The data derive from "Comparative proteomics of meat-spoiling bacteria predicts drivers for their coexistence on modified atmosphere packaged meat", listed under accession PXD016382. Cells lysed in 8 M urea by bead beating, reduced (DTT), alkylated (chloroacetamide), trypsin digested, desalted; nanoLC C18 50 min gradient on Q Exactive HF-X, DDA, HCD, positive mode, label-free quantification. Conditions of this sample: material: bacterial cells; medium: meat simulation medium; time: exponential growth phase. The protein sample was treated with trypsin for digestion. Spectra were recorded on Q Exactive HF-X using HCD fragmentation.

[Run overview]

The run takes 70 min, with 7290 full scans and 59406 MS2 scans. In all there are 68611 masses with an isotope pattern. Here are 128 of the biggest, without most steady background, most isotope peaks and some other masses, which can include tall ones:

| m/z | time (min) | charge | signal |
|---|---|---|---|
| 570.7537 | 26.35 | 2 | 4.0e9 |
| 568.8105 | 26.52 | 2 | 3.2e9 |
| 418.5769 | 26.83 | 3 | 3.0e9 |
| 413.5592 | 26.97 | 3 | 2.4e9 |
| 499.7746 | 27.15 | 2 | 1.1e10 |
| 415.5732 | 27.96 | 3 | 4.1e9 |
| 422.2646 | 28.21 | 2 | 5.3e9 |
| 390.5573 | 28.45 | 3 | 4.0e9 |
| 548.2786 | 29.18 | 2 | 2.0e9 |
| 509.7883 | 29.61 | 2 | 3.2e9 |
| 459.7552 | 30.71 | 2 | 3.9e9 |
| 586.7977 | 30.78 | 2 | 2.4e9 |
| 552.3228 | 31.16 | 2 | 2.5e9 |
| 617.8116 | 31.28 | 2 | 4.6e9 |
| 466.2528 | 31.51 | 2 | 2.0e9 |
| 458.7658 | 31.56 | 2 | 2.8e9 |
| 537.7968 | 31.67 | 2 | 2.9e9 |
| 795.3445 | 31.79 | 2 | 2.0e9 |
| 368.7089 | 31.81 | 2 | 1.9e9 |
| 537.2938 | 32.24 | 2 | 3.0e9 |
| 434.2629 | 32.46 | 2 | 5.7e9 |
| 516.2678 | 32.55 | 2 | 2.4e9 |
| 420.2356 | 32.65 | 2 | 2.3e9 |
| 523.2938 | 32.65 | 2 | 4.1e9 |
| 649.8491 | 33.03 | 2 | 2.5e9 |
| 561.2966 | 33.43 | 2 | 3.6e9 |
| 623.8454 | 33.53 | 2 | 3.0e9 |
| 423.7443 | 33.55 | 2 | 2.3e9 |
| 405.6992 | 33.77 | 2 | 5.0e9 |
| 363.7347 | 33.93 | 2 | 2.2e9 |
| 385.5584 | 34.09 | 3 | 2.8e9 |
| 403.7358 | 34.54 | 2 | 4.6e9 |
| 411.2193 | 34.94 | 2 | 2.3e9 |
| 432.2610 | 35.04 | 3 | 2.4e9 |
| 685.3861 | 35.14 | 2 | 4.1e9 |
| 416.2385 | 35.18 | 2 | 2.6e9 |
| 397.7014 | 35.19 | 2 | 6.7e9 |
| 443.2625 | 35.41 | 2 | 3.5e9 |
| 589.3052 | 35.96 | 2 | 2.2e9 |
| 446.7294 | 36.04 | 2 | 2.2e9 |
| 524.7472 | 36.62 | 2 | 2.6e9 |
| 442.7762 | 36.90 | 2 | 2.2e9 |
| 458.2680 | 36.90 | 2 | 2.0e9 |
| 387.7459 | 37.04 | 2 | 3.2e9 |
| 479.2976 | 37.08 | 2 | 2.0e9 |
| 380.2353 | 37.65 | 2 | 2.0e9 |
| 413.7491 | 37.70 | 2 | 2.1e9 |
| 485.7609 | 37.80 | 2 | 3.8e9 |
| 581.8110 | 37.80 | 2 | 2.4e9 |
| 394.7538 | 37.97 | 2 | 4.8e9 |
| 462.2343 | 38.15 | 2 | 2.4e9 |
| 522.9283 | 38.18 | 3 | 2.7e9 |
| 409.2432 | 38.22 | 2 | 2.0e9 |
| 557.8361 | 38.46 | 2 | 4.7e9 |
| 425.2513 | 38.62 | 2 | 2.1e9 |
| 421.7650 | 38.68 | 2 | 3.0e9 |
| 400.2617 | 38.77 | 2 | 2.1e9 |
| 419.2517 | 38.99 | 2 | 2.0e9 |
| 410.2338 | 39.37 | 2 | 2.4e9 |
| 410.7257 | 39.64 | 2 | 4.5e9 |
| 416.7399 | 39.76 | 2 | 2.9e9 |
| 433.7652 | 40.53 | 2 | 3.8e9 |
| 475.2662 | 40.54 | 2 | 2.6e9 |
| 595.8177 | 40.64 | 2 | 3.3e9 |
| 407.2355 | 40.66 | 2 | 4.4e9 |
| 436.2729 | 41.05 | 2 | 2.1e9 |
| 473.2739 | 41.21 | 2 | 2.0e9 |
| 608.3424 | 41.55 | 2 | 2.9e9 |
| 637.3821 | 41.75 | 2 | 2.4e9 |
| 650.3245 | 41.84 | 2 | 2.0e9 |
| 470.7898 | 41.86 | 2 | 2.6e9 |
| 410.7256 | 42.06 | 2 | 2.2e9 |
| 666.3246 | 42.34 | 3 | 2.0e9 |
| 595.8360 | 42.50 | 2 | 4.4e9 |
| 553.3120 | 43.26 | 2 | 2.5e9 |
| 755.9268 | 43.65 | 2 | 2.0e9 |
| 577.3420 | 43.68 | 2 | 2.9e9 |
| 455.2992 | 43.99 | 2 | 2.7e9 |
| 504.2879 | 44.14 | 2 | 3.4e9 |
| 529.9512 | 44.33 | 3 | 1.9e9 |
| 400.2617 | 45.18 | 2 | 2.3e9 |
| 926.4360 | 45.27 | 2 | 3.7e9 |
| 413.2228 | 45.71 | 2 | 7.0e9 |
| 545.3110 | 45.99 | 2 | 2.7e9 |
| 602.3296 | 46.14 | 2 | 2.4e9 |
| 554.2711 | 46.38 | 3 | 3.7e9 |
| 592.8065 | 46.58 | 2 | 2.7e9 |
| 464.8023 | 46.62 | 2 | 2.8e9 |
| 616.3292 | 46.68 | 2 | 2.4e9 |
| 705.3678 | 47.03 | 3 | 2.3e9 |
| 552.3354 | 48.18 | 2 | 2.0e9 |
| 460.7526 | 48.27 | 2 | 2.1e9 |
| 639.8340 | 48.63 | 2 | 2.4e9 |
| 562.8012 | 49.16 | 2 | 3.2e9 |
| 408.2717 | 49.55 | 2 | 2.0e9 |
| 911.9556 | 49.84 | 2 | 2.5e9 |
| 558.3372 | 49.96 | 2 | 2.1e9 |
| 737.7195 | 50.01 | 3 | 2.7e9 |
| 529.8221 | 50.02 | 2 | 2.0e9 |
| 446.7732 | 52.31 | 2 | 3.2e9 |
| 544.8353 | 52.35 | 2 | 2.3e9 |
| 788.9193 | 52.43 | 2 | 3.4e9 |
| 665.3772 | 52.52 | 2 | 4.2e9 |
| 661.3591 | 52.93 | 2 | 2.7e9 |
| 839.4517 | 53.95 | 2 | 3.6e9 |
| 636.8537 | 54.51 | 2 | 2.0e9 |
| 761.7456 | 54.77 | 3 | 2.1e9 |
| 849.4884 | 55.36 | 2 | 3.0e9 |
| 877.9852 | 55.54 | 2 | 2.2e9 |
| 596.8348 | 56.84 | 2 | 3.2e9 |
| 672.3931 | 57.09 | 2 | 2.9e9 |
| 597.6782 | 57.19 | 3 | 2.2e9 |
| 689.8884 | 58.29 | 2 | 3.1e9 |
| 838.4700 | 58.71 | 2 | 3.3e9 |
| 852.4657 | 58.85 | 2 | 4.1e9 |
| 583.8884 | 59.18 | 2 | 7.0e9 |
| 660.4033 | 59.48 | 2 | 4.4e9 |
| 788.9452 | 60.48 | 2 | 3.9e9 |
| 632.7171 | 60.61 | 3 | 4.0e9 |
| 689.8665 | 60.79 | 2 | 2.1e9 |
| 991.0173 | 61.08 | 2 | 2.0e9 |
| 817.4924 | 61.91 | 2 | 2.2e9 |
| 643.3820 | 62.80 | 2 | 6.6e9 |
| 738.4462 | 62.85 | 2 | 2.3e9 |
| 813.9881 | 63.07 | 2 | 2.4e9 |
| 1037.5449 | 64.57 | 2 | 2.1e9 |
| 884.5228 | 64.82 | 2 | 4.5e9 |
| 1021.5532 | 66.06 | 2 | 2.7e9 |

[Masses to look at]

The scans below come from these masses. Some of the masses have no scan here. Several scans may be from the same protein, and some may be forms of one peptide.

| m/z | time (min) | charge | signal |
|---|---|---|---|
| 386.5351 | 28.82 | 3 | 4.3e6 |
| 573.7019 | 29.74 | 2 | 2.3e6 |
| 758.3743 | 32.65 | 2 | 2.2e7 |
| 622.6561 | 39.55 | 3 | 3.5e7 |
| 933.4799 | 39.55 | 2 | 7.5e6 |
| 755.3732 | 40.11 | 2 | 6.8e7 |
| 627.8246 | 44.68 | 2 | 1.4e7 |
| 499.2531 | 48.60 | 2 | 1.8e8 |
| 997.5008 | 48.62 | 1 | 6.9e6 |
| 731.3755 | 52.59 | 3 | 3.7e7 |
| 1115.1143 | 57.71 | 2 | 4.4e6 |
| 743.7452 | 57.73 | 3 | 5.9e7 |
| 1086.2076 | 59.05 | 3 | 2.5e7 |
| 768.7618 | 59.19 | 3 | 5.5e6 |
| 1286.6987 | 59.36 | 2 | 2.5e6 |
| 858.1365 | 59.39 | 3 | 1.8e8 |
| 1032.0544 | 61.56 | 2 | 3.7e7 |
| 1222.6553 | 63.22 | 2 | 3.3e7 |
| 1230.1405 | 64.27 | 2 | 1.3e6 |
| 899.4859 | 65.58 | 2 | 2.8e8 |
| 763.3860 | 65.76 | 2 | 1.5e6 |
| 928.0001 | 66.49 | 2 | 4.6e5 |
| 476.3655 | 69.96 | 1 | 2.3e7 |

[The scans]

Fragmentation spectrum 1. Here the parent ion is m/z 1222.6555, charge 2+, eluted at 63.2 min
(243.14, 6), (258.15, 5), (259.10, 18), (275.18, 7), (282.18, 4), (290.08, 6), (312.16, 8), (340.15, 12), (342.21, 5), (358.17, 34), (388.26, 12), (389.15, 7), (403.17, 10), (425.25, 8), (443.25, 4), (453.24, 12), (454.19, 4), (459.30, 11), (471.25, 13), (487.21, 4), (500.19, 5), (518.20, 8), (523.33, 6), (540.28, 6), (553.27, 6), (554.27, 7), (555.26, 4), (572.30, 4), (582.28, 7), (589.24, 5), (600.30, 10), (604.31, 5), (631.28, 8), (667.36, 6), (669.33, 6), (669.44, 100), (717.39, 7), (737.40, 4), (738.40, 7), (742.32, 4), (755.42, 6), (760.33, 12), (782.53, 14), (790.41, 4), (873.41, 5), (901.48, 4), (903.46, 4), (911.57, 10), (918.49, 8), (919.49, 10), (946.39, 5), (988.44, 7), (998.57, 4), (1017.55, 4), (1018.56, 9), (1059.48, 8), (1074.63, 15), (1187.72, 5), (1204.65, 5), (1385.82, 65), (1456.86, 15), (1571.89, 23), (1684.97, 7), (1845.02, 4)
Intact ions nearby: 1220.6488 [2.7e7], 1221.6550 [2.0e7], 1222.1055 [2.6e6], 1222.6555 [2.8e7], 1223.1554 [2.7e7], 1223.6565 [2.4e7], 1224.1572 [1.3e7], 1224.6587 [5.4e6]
Putative peptide: EEVIEC(cam)IDAPTLYEIPLALQK
Assignment confidence: 99%
From: CTP synthase (pyrG, A0A1D2JY35)
Peak labels: IE internal at 243.14 | y2-NH3+ at 258.15 | b2+ at 259.10 | y2+ at 275.18 | PLA internal at 282.18 | EC(cam) internal at 290.08 | b3-H2O+ at 340.15 | EVI internal at 342.21 | b3+ at 358.17 | y3+ at 388.26 | C(cam)ID internal at 389.15 | IEC(cam) internal at 403.17 | a4+ at 443.25 | b4-H2O+ at 453.24 | y4+ at 459.30 | b4+ at 471.25 | EC(cam)ID internal at 518.20 | PLALQ internal at 523.33 | a5+ at 572.30 | b5-H2O+ at 582.28 | b5+ at 600.30 | PTLYE internal at 604.31 | y6+ at 669.44 | PTLYEI internal at 717.39 | b6-H2O+ at 742.32 | b6+ at 760.33 | y7+ at 782.53 | b7+ at 873.41 | y8+ at 911.57 | b8+ at 988.44 | b9+ at 1059.48 | y9+ at 1074.63 | y10+ at 1187.72 | y12+ at 1385.82 | y13+ at 1456.86 | y14+ at 1571.89 | y15+ at 1684.97 | y16+ at 1845.02

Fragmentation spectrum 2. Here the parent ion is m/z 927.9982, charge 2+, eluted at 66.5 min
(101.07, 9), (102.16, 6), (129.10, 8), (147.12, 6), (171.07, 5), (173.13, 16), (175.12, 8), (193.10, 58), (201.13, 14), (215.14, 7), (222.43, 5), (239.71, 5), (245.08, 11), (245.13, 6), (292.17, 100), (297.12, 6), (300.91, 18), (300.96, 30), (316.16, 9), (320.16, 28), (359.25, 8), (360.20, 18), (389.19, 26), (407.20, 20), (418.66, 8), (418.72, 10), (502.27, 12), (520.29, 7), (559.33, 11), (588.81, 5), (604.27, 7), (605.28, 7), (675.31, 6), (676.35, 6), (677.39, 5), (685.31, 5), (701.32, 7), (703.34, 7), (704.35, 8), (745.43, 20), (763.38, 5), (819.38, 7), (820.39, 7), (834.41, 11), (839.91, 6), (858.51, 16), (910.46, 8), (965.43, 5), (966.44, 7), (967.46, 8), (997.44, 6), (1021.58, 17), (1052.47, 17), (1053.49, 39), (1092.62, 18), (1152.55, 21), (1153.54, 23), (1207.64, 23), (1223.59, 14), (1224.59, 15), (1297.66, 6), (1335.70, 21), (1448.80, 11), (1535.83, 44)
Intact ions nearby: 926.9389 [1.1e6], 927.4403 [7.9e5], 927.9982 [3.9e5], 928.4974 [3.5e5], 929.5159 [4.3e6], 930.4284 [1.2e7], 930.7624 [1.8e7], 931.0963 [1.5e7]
Putative peptide: (cam)-YVSLQDAYLSVAEALR
Assignment confidence: 70%
From: CTP synthase (pyrG, A0A1D2JY35), if the peptide is right
Peak labels: Imm-Q at 101.07 | SL-CO internal at 173.13 | y1+ at 175.12 | a1+ at 193.10 | SL internal at 201.13 | a2+ at 292.17 | b2+ at 320.16 | y3+ at 359.25 | b3-H2O+ at 389.19 | b3+ at 407.20 | b4-H2O+ at 502.27 | b4+ at 520.29 | y5+ at 559.33 | y7+ at 745.43 | b6+ at 763.38 | b7+ at 834.41 | y8+ at 858.51 | y9+ at 1021.58 | y10+ at 1092.62 | y11+ at 1207.64 | y12+ at 1335.70 | y13+ at 1448.80 | y14+ at 1535.83

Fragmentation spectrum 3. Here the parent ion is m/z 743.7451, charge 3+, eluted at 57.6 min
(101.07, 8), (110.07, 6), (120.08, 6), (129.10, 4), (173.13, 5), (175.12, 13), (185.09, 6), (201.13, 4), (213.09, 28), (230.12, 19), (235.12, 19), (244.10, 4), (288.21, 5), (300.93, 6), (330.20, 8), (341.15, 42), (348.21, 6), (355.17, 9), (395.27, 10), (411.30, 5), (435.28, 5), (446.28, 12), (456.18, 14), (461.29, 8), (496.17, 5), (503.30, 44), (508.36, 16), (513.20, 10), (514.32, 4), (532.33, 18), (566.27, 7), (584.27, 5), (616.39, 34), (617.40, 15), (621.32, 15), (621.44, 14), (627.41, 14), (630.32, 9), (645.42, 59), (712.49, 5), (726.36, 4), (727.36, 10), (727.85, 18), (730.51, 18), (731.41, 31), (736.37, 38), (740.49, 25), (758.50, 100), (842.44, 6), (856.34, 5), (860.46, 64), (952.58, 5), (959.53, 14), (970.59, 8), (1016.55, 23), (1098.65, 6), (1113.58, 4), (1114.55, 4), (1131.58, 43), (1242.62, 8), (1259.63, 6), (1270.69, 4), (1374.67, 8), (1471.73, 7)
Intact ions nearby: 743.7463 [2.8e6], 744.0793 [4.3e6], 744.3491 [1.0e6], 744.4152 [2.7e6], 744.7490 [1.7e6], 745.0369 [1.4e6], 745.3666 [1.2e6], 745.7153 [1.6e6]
Putative peptide: HPIIALLPDQN(deam)GVEDLGGTLR
Assignment confidence: 99%
From: CTP synthase (pyrG, A0A1D2JY35)
Peak labels: Imm-Q at 101.07 | Imm-H at 110.07 | y1+ at 175.12 | PD-CO internal at 185.09 | PD internal at 213.09 | b2+ at 235.12 | DQ internal at 244.10 | y2+ at 288.21 | b3-H2O+ at 330.20 | PDQ internal at 341.15 | b3+ at 348.21 | PIIA internal at 395.27 | IIAL internal at 411.30 | y4+ at 446.28 | PDQN(deam) internal at 456.18 | b4+ at 461.29 | y5+ at 503.30 | PIIAL internal at 508.36 | PDQN(deam)G internal at 513.20 | b5-H2O+ at 514.32 | b5+ at 532.33 | y6+ at 616.39 | y12-H2O++ at 621.32 | PIIALL internal at 621.44 | b6-H2O+ at 627.41 | b6+ at 645.42 | y14-H2O++ at 727.36 | y14-NH3++ at 727.85 | a7+ at 730.51 | y14++ at 736.37 | b7-H2O+ at 740.49 | b7+ at 758.50 | y8-H2O+ at 842.44 | y8+ at 860.46 | b9-H2O+ at 952.58 | y9+ at 959.53 | b9+ at 970.59 | y10+ at 1016.55 | b10+ at 1098.65 | y11-NH3+ at 1114.55 | y11+ at 1131.58 | y12-NH3+ at 1242.62 | y12+ at 1259.63 | b12+ at 1270.69 | y13+ at 1374.67 | y14+ at 1471.73

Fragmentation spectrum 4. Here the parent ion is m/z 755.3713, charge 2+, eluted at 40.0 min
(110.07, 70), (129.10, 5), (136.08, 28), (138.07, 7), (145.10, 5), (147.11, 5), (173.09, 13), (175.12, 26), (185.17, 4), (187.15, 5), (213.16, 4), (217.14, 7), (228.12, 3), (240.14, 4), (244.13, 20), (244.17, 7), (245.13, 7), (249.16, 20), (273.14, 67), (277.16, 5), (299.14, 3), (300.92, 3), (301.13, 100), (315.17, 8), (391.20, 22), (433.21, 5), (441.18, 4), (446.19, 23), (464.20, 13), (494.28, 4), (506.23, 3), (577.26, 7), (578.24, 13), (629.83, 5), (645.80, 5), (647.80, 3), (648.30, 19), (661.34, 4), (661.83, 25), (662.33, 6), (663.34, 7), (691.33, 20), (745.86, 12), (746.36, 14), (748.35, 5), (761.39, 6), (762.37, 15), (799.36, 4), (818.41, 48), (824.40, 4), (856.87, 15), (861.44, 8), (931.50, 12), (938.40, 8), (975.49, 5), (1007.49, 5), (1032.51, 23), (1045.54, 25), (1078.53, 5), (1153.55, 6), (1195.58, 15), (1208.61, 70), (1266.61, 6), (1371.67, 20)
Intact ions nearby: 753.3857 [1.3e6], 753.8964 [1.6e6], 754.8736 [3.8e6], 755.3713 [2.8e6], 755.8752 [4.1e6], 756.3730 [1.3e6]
Putative peptide: TAAAYGNVTEVEER
Assignment confidence: 99%
From: CTP synthase (pyrG, A0A1D2JY35)
Peak labels: Imm-Y at 136.08 | a2+ at 145.10 | b2+ at 173.09 | y1+ at 175.12 | b3+ at 244.13 | b4+ at 315.17 | y3+ at 433.21 | y6+ at 762.37 | y7+ at 861.44 | y8+ at 975.49 | y9+ at 1032.51 | y10+ at 1195.58 | y11+ at 1266.61
Looks chimeric with: HYYNIGIAADTDR, charge 2, m/z 754.87; its peaks: b2+ at 301.13 | y3+ at 391.20 | b3+ at 464.20 | y4+ at 506.23 | y5+ at 577.26 | b4+ at 578.24 | y6+ at 648.30 | b5+ at 691.33 | b6+ at 748.35 | y7+ at 761.39 | y8+ at 818.41 | y9+ at 931.50 | y10+ at 1045.54 | y11+ at 1208.61 | y12+ at 1371.67

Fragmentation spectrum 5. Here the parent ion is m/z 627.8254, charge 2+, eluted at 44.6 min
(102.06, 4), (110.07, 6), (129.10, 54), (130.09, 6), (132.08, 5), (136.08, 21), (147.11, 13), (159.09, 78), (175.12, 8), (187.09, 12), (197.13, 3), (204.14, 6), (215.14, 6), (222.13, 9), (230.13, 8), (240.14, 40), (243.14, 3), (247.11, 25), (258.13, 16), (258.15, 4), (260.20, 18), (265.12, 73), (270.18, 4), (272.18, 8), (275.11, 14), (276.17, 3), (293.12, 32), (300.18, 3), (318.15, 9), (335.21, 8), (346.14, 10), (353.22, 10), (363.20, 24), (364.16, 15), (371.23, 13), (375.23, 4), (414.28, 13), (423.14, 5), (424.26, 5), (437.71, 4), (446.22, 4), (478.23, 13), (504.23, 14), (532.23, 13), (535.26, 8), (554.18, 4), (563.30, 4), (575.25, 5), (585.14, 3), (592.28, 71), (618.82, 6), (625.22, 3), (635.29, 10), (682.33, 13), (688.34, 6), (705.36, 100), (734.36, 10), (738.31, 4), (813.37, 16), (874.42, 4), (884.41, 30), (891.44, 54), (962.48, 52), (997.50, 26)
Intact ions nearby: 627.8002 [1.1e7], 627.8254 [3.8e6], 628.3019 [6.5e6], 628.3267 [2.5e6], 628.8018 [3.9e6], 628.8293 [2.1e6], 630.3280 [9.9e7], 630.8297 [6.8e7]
Putative peptide: EKLAMFC(cam)DIK
Assignment confidence: 99%
From: CTP synthase (pyrG, A0A1D2JY35)
Peak labels: a1+ at 102.06 | y1-H2O+ at 129.10 | y1-NH3+ at 130.09 | y1+ at 147.11 | b2-H2O+ at 240.14 | b2+ at 258.15 | y2+ at 260.20 | b3-H2O+ at 353.22 | b3+ at 371.23 | y3+ at 375.23 | b4-H2O+ at 424.26 | y4+ at 535.26 | y9++ at 563.30 | parent-H2O++ at 618.82 | y5+ at 682.33 | y6+ at 813.37 | y7+ at 884.41 | y8+ at 997.50
Looks chimeric with: EYAWLNDSTR, charge 2, m/z 627.80; its peaks: y1+ at 175.12 | y2+ at 276.17 | b2+ at 293.12 | y3+ at 363.20 | b3+ at 364.16 | y4+ at 478.23 | y5+ at 592.28 | y6+ at 705.36 | y7+ at 891.44 | y8+ at 962.48

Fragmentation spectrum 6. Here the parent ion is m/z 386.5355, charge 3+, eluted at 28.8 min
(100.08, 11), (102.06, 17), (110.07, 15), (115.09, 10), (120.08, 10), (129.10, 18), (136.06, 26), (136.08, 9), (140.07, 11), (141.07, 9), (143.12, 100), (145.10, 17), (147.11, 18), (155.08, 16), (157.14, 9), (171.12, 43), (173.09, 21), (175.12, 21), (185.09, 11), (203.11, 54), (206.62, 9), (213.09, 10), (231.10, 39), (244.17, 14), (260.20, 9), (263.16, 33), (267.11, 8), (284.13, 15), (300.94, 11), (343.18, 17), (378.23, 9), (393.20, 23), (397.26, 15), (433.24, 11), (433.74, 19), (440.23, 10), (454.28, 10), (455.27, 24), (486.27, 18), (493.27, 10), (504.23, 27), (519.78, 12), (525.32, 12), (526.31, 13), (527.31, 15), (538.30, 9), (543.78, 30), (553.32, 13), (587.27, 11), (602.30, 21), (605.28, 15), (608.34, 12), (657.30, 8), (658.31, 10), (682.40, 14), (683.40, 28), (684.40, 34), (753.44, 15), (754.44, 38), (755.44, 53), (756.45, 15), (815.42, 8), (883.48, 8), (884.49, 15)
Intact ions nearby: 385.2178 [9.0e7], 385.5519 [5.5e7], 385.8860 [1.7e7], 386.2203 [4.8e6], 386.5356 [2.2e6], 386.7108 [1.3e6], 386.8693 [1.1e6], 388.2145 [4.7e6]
Putative peptide: ADRPITE(-h2o)SMR
Assignment confidence: 60%
Other candidates: ADRPIT(-h2o)ESMR (prob. 30%)
From: CTP synthase (pyrG, A0A1D2JY35)
Peak labels for the first candidate: y1+ at 175.12 | b3+ at 343.18 | y3+ at 393.20 | b4+ at 440.23 | y8++ at 486.27 | y4+ at 504.23 | a5+ at 525.32 | y9++ at 543.78 | b5+ at 553.32 | y5-H2O+ at 587.27 | y5+ at 605.28 | y7+ at 815.42

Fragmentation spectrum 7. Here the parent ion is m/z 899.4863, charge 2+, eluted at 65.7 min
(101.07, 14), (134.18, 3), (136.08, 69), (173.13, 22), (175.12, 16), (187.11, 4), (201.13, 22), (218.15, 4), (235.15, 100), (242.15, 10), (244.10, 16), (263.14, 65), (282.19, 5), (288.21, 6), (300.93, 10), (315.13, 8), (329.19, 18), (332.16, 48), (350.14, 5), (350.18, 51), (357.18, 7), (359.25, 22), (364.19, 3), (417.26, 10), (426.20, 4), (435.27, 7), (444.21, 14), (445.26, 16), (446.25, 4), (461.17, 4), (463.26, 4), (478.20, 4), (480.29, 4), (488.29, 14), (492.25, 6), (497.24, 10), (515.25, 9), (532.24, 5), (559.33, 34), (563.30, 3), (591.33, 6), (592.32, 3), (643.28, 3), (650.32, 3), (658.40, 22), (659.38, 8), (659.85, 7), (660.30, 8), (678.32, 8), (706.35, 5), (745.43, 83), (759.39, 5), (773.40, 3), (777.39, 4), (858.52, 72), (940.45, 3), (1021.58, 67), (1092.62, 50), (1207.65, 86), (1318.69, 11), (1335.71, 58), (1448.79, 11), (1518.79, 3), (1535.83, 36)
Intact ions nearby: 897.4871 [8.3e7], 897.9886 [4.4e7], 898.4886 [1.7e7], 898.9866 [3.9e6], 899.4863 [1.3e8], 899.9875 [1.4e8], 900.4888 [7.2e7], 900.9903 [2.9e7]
Putative peptide: YVSLQDAYLSVAEALR
Assignment confidence: 99%
From: CTP synthase (pyrG, A0A1D2JY35)
Peak labels: Imm-Q at 101.07 | Imm-Y at 136.08 | SL-CO internal at 173.13 | y1+ at 175.12 | VS internal at 187.11 | SL internal at 201.13 | a2+ at 235.15 | LQ internal at 242.15 | QD internal at 244.10 | b2+ at 263.14 | y2+ at 288.21 | QDA internal at 315.13 | SLQ internal at 329.19 | b3-H2O+ at 332.16 | DAY internal at 350.14 | b3+ at 350.18 | LQD internal at 357.18 | y3+ at 359.25 | YLS internal at 364.19 | a4+ at 435.27 | SLQD internal at 444.21 | b4-H2O+ at 445.26 | b4+ at 463.26 | QDAY internal at 478.20 | y4+ at 488.29 | y5+ at 559.33 | b5+ at 591.33 | y6+ at 658.40 | b6+ at 706.35 | y7+ at 745.43 | b7+ at 777.39 | y8+ at 858.52 | b8+ at 940.45 | y9+ at 1021.58 | y10+ at 1092.62 | y11+ at 1207.65 | y12-NH3+ at 1318.69 | y12+ at 1335.71 | y13+ at 1448.79 | y14-NH3+ at 1518.79 | y14+ at 1535.83

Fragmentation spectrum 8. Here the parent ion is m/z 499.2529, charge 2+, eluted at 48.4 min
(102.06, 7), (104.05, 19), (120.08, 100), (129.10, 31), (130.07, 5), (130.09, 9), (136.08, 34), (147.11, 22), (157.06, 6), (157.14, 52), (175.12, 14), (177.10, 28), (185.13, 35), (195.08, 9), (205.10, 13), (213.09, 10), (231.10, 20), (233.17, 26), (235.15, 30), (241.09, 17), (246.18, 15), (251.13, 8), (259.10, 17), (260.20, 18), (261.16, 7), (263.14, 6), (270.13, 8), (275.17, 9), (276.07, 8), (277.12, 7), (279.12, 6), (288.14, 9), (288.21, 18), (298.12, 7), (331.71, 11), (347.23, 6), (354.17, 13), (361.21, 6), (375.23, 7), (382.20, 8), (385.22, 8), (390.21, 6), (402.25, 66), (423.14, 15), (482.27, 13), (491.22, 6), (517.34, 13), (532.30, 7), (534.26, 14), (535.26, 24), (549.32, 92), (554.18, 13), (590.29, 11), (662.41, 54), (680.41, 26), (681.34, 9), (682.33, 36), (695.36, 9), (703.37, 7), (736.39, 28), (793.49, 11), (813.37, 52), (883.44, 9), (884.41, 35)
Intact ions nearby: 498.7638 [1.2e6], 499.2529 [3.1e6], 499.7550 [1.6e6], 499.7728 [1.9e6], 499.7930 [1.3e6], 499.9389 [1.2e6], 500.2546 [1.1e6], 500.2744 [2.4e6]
Against scan 5, the neutral mass is about 257.14 Da lighter. Recurring here: scan 5's y1+, y2+, y3+, y4+, y5+, y6+ and y7+.
Putative peptide: LAMFC(cam)DIK
Assignment confidence: 99%
From: CTP synthase (pyrG, A0A1D2JY35)
Peak labels: Imm-M at 104.05 | Imm-F at 120.08 | y1-H2O+ at 129.10 | y1-NH3+ at 130.09 | y1+ at 147.11 | a2+ at 157.14 | b2+ at 185.13 | y2+ at 260.20 | y3+ at 375.23 | FC(cam)D internal at 423.14 | y4+ at 535.26 | MFC(cam)D internal at 554.18 | y5+ at 682.33 | y6+ at 813.37 | y7+ at 884.41

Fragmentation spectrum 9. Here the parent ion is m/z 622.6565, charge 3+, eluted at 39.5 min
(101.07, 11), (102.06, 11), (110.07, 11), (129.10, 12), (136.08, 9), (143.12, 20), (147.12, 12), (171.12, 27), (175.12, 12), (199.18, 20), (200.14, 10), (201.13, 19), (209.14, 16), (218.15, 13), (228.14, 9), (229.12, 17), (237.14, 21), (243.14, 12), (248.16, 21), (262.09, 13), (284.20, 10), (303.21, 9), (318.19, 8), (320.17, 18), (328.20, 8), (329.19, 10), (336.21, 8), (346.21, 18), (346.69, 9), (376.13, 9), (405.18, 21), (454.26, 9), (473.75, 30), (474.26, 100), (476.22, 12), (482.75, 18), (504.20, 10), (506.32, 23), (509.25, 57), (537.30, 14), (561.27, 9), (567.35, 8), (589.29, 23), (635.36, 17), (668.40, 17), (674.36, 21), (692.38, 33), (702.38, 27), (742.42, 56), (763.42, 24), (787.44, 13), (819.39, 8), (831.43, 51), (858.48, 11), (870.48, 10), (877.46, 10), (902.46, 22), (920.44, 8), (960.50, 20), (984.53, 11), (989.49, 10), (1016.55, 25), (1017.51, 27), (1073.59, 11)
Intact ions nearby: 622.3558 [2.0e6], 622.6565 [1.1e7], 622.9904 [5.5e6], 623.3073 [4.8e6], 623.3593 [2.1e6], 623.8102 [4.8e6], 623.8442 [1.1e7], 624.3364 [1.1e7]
Putative peptide: HVVGLEGANSAEIDPETK
Assignment confidence: 99%
From: CTP synthase (pyrG, A0A1D2JY35)
Peak labels: Imm-E at 102.06 | Imm-H at 110.07 | y1-H2O+ at 129.10 | y1+ at 147.12 | a2+ at 209.14 | y4-NH3++ at 229.12 | b2+ at 237.14 | LE internal at 243.14 | y2+ at 248.16 | b3+ at 336.21 | b7++ at 346.69 | b10-H2O++ at 473.75 | y4+ at 474.26 | b10++ at 482.75 | b5+ at 506.32 | y5+ at 589.29 | b6+ at 635.36 | b7+ at 692.38 | y6+ at 702.38 | b8+ at 763.42 | b9+ at 877.46 | y8+ at 902.46 | y9+ at 989.49
Looks chimeric with: AVIEYTIAHAR, charge 2, m/z 622.35; its peaks: b2+ at 171.12 | y1+ at 175.12 | b3+ at 284.20 | y4+ at 454.26 | y5+ at 567.35 | y6+ at 668.40 | y8+ at 960.50 | y9+ at 1073.59

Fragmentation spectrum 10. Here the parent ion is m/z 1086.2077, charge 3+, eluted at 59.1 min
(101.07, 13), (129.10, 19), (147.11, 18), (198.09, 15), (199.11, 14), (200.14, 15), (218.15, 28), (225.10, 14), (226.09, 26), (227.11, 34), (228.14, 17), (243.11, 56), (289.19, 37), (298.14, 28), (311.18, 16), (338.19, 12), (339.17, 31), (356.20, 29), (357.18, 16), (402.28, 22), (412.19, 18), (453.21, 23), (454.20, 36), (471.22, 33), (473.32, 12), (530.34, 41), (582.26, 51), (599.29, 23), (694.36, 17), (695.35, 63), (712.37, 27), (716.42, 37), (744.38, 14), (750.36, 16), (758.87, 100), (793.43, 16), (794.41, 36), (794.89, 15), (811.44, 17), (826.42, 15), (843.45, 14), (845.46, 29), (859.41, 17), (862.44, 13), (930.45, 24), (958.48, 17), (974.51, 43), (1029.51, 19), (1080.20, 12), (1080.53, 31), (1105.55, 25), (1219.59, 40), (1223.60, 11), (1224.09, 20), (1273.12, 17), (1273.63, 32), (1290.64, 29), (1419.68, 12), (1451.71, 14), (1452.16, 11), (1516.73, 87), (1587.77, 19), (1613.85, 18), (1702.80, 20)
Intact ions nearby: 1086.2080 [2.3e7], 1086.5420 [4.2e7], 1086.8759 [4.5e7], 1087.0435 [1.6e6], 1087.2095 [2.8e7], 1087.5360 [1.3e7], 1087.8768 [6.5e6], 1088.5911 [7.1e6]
Putative peptide: QNLDQIVC(cam)DKLNIDAPEANMEEWGALAAK
Assignment confidence: 99%
From: CTP synthase (pyrG, A0A1D2JY35)
Peak labels: a1+ at 101.07 | y1-H2O+ at 129.10 | y1+ at 147.11 | PE-CO internal at 199.11 | y2-H2O+ at 200.14 | y2+ at 218.15 | b2-H2O+ at 225.10 | b2-NH3+ at 226.09 | PE internal at 227.11 | NL internal at 228.14 | b2+ at 243.11 | y3+ at 289.19 | APE internal at 298.14 | b3-H2O+ at 338.19 | b3-NH3+ at 339.17 | b3+ at 356.20 | LDQ internal at 357.18 | y4+ at 402.28 | PEAN internal at 412.19 | b4-H2O+ at 453.21 | b4-NH3+ at 454.20 | b4+ at 471.22 | y5+ at 473.32 | y6+ at 530.34 | b5-NH3+ at 582.26 | b5+ at 599.29 | b6-H2O+ at 694.36 | b6-NH3+ at 695.35 | b6+ at 712.37 | y7+ at 716.42 | y14-NH3++ at 750.36 | y14++ at 758.87 | b7-H2O+ at 793.43 | b7-NH3+ at 794.41 | b7+ at 811.44 | b14-H2O++ at 826.42 | y8+ at 845.46 | b15-NH3++ at 862.44 | y9+ at 974.51 | parent-H2O+++ at 1080.20 | parent-NH3+++ at 1080.53 | y10+ at 1105.55 | y11+ at 1219.59 | y22++ at 1223.60 | y22++ 13C at 1224.09 | y23++ at 1273.12 | y23++ 13C at 1273.63 | y12+ at 1290.64 | y13+ at 1419.68 | y14+ at 1516.73 | y15+ at 1587.77 | y16+ at 1702.80

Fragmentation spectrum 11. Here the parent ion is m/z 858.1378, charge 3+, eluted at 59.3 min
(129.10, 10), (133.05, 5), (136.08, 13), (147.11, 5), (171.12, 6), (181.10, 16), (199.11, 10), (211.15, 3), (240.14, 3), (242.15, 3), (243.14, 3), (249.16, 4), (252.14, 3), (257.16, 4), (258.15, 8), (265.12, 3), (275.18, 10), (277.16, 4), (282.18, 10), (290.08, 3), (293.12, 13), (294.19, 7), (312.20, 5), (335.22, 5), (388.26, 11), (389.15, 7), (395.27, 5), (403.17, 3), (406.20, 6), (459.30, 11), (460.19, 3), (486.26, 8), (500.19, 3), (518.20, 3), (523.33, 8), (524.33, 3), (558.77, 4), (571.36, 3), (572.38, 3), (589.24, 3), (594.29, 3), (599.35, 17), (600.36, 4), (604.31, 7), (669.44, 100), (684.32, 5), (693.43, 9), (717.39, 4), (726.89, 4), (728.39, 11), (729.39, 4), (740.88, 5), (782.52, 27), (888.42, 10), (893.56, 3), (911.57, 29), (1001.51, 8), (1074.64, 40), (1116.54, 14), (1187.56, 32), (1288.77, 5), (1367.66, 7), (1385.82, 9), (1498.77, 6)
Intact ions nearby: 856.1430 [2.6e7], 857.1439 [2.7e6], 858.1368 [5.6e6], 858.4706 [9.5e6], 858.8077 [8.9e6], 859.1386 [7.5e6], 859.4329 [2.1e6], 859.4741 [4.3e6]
Against scan 1, the neutral mass is about 128.10 Da heavier. Shared peaks include that scan's y2+, y3+, y4+, y6+, y7+, y8+, y9+ and y12+. Shifted by that mass: that scan's b3+ to 486.26 (b4+ here), b4+ to 599.35 (b5+ here), b5+ to 728.39 (b6+ here), b6+ to 888.42 (b7+ here), b7+ to 1001.51 (b8+ here).
Putative peptide: KEEVIEC(cam)IDAPTLYEIPLALQK
Assignment confidence: 99%
From: CTP synthase (pyrG, A0A1D2JY35)
Peak labels: y1-H2O+ at 129.10 | Imm-C(cam) at 133.05 | Imm-Y at 136.08 | y1+ at 147.11 | PT-CO internal at 171.12 | PT-H2O internal at 181.10 | PT internal at 199.11 | IP internal at 211.15 | b2-H2O+ at 240.14 | LQ internal at 242.15 | IE internal at 243.14 | LY-CO internal at 249.16 | y2-H2O+ at 257.16 | b2+ at 258.15 | YE-CO internal at 265.12 | y2+ at 275.18 | LY internal at 277.16 | PLA internal at 282.18 | EC(cam) internal at 290.08 | YE internal at 293.12 | PTL-H2O internal at 294.19 | PTL internal at 312.20 | y6++ at 335.22 | y3+ at 388.26 | C(cam)ID internal at 389.15 | IPLA internal at 395.27 | IEC(cam) internal at 403.17 | LYE internal at 406.20 | y4+ at 459.30 | C(cam)IDA internal at 460.19 | b4+ at 486.26 | EC(cam)ID internal at 518.20 | PLALQ internal at 523.33 | b9++ at 558.77 | a5+ at 571.36 | y5+ at 572.38 | b10++ at 594.29 | b5+ at 599.35 | PTLYE internal at 604.31 | y6+ at 669.44 | PTLYEI internal at 717.39 | b6+ at 728.39 | b13-H2O++ at 740.88 | y7+ at 782.52 | b7+ at 888.42 | y8-H2O+ at 893.56 | y8+ at 911.57 | b8+ at 1001.51 | y9+ at 1074.64 | b9+ at 1116.54 | y11+ at 1288.77 | b12-H2O+ at 1367.66 | y12+ at 1385.82 | b13+ at 1498.77

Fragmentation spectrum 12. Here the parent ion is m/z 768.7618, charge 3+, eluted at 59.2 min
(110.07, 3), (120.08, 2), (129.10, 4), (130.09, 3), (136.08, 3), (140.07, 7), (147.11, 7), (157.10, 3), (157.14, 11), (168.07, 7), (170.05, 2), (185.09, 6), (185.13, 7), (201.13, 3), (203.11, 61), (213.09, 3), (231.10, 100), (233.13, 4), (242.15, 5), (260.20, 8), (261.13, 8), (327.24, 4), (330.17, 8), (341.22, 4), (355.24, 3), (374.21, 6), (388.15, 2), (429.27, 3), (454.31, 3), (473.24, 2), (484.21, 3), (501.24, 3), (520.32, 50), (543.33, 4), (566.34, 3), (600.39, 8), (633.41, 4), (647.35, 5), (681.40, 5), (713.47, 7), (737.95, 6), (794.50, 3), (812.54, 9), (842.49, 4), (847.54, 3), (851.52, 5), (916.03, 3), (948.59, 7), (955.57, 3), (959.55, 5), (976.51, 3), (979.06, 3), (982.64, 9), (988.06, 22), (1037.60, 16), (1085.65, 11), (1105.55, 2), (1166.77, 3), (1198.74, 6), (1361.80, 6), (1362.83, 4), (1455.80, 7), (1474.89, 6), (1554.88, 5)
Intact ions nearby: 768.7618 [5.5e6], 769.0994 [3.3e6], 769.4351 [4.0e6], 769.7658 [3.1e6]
Putative peptide: TEVGSENILYLHTTLIPYIK
Assignment confidence: 90%
From: CTP synthase (pyrG, A0A1D2JY35)
Peak labels: Imm-H at 110.07 | y1-H2O+ at 129.10 | y1-NH3+ at 130.09 | Imm-Y at 136.08 | y1+ at 147.11 | VG internal at 157.10 | a2+ at 203.11 | b2-H2O+ at 213.09 | b2+ at 231.10 | PY-CO internal at 233.13 | y2+ at 260.20 | PY internal at 261.13 | b3+ at 330.17 | NIL internal at 341.22 | IPY internal at 374.21 | GSEN internal at 388.15 | TTLI internal at 429.27 | y4+ at 520.32 | y9++ at 543.33 | y5+ at 633.41 | y11++ at 681.40 | y12++ at 737.95 | y13++ at 794.50 | y7+ at 847.54 | y14++ at 851.52 | y15++ at 916.03 | y8+ at 948.59 | y16++ at 959.55 | y17-H2O++ at 979.06 | y17++ at 988.06 | y18++ at 1037.60 | y9+ at 1085.65 | y10+ at 1198.74 | y11+ at 1361.80 | y12+ at 1474.89

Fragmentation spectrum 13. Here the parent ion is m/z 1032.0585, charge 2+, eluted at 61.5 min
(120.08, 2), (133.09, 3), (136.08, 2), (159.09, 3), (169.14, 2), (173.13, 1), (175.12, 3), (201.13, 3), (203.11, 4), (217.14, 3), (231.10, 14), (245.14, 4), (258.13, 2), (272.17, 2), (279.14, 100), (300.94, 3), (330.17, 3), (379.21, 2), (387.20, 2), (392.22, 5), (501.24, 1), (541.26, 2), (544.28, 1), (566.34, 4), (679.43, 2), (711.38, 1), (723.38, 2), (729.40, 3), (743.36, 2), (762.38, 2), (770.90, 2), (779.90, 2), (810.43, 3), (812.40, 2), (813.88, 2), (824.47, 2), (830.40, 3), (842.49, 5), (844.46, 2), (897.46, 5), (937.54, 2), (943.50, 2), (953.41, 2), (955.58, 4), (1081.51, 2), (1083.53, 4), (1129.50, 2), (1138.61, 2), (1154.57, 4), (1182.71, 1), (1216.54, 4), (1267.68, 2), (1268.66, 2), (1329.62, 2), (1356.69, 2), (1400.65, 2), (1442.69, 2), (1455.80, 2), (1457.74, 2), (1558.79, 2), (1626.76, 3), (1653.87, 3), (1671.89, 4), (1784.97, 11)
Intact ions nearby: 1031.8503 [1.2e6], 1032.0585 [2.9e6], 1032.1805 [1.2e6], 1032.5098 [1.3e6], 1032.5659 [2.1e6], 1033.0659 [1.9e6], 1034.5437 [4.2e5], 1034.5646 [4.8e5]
Putative peptide: TEVGSENILYLHTTLIPY
Assignment confidence: 99%
From: CTP synthase (pyrG, A0A1D2JY35)
Peak labels: Imm-Y at 136.08 | a2+ at 203.11 | b2+ at 231.10 | y2+ at 279.14 | b3+ at 330.17 | b4+ at 387.20 | y3+ at 392.22 | b14-H2O++ at 770.90 | b14++ at 779.90 | b8-H2O+ at 812.40 | b8+ at 830.40 | y7+ at 844.46 | b9+ at 943.50 | b12+ at 1356.69 | b13+ at 1457.74 | b14+ at 1558.79 | b15-H2O+ at 1653.87 | b15+ at 1671.89 | b16+ at 1784.97

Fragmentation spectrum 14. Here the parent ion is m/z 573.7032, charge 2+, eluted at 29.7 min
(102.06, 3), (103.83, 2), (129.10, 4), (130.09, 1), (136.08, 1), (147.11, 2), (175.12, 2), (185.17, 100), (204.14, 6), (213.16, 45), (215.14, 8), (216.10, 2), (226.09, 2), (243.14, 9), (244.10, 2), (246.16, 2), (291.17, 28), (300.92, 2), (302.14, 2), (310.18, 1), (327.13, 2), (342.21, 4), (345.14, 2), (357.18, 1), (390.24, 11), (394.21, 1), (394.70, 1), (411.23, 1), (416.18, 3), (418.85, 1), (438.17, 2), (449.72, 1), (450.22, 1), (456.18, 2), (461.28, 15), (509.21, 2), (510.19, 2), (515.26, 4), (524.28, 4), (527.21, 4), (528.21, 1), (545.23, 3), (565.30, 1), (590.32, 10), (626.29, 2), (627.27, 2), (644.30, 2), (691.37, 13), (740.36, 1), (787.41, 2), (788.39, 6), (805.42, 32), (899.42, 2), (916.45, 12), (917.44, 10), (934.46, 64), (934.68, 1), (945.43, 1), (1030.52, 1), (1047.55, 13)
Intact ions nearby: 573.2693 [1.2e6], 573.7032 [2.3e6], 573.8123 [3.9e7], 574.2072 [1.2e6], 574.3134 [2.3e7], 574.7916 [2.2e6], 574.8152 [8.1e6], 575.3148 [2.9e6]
Putative peptide: not identified

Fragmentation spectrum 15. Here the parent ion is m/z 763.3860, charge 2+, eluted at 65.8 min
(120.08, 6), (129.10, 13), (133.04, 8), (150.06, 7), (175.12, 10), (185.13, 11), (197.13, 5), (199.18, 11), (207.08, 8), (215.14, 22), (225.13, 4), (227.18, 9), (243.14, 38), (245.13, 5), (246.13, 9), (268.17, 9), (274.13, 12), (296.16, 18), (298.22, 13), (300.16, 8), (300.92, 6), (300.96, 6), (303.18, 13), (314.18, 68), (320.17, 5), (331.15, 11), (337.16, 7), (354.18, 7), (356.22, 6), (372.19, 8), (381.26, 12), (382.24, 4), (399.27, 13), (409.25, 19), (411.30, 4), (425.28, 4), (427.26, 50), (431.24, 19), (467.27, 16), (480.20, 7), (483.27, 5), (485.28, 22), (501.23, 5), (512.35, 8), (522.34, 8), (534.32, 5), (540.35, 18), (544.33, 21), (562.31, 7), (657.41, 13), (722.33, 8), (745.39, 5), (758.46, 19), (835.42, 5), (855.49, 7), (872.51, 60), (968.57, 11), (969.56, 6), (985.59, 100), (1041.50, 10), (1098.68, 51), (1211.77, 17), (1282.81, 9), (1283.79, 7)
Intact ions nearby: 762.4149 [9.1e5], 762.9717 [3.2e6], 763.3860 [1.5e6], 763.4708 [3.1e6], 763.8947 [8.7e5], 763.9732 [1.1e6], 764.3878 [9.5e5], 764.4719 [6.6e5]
Putative peptide: ENKIPFFGIC(cam)LGM
Assignment confidence: 70%
From: CTP synthase (pyrG, A0A1D2JY35), if the peptide is right
Peak labels: Imm-F at 120.08 | Imm-C(cam) at 133.04 | y1+ at 150.06 | y2+ at 207.08 | y3+ at 320.17 | b3-H2O+ at 354.18 | b3+ at 372.19 | b4-H2O+ at 467.27 | y4+ at 480.20 | b4+ at 485.28 | y9+ at 1041.50

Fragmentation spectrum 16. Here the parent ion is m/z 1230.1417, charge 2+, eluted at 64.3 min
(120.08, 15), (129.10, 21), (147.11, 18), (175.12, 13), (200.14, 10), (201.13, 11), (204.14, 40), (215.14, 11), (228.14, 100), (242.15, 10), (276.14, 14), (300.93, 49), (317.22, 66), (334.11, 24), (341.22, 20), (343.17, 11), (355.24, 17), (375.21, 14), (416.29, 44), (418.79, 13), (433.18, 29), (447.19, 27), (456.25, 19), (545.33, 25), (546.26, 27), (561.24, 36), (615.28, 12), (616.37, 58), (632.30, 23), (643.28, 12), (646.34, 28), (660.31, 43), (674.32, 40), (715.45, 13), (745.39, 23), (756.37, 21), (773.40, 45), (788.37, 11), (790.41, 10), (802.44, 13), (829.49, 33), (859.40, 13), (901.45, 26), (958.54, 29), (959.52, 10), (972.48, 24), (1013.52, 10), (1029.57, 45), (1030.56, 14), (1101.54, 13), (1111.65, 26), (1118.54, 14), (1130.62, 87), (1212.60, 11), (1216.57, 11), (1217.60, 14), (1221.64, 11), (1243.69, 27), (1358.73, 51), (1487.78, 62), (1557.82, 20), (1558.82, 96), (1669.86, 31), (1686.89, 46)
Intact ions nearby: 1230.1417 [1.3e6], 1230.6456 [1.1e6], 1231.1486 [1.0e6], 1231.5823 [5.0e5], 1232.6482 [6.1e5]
Putative peptide: INIDW(diox)VQAEDITAENVAEVLGK
Assignment confidence: 90%
From: CTP synthase (pyrG, A0A1D2JY35)
Peak labels: y1-H2O+ at 129.10 | y1+ at 147.11 | a2+ at 200.14 | y2+ at 204.14 | IT internal at 215.14 | b2+ at 228.14 | y3+ at 317.22 | DW(diox) internal at 334.11 | b3+ at 341.22 | NID internal at 343.17 | y4+ at 416.29 | DW(diox)V internal at 433.18 | IDW(diox) internal at 447.19 | b4+ at 456.25 | y5+ at 545.33 | IDW(diox)V internal at 546.26 | NIDW(diox) internal at 561.24 | y6+ at 616.37 | b5+ at 674.32 | y7+ at 715.45 | b6-NH3+ at 756.37 | b6+ at 773.40 | y8+ at 829.49 | b7+ at 901.45 | y9+ at 958.54 | b8+ at 972.48 | y10+ at 1029.57 | b9+ at 1101.54 | y11+ at 1130.62 | b10+ at 1216.57 | parent-NH3++ at 1221.64 | y12+ at 1243.69 | y13+ at 1358.73 | y14+ at 1487.78 | y15+ at 1558.82 | y16-NH3+ at 1669.86 | y16+ at 1686.89

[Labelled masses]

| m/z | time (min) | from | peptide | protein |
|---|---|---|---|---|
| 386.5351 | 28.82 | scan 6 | ADRPITE(-h2o)SMR (site uncertain) | pyrG |
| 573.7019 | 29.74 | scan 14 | unknown | - |
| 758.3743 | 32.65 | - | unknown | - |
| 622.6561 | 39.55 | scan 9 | HVVGLEGANSAEIDPETK | pyrG |
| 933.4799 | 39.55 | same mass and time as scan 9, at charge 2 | HVVGLEGANSAEIDPETK | pyrG |
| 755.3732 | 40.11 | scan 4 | TAAAYGNVTEVEER | pyrG |
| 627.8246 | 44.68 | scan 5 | EKLAMFC(cam)DIK | pyrG |
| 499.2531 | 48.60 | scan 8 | LAMFC(cam)DIK | pyrG |
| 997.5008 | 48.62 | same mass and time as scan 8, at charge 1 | LAMFC(cam)DIK | pyrG |
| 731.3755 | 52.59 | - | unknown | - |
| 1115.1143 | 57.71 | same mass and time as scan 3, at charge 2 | HPIIALLPDQN(deam)GVEDLGGTLR | pyrG |
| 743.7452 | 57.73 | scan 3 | HPIIALLPDQN(deam)GVEDLGGTLR | pyrG |
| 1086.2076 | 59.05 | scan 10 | QNLDQIVC(cam)DKLNIDAPEANMEEWGALAAK | pyrG |
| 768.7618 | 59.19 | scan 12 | TEVGSENILYLHTTLIPYIK | pyrG |
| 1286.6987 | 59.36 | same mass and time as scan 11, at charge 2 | KEEVIEC(cam)IDAPTLYEIPLALQK | pyrG |
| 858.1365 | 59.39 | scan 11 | KEEVIEC(cam)IDAPTLYEIPLALQK | pyrG |
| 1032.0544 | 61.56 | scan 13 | TEVGSENILYLHTTLIPY | pyrG |
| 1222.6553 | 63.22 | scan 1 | EEVIEC(cam)IDAPTLYEIPLALQK | pyrG |
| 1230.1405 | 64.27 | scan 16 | INIDW(diox)VQAEDITAENVAEVLGK | pyrG |
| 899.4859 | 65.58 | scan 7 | YVSLQDAYLSVAEALR | pyrG |
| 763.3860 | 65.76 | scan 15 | ENKIPFFGIC(cam)LGM (uncertain) | pyrG, if the peptide is right |
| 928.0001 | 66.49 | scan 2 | (cam)-YVSLQDAYLSVAEALR (uncertain) | pyrG, if the peptide is right |
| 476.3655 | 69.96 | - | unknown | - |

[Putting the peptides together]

- Scans 1, 3, 4, 5, 6, 7, 8, 9, 10, 11, 12, 13 and 16: 13 peptides of CTP synthase (pyrG, A0A1D2JY35). These scans cover residues 163-182, 213-283, 299-314, 324-345, 394-432 and 446-459 of its 533 residues. Scans 2 and 15 may belong here too.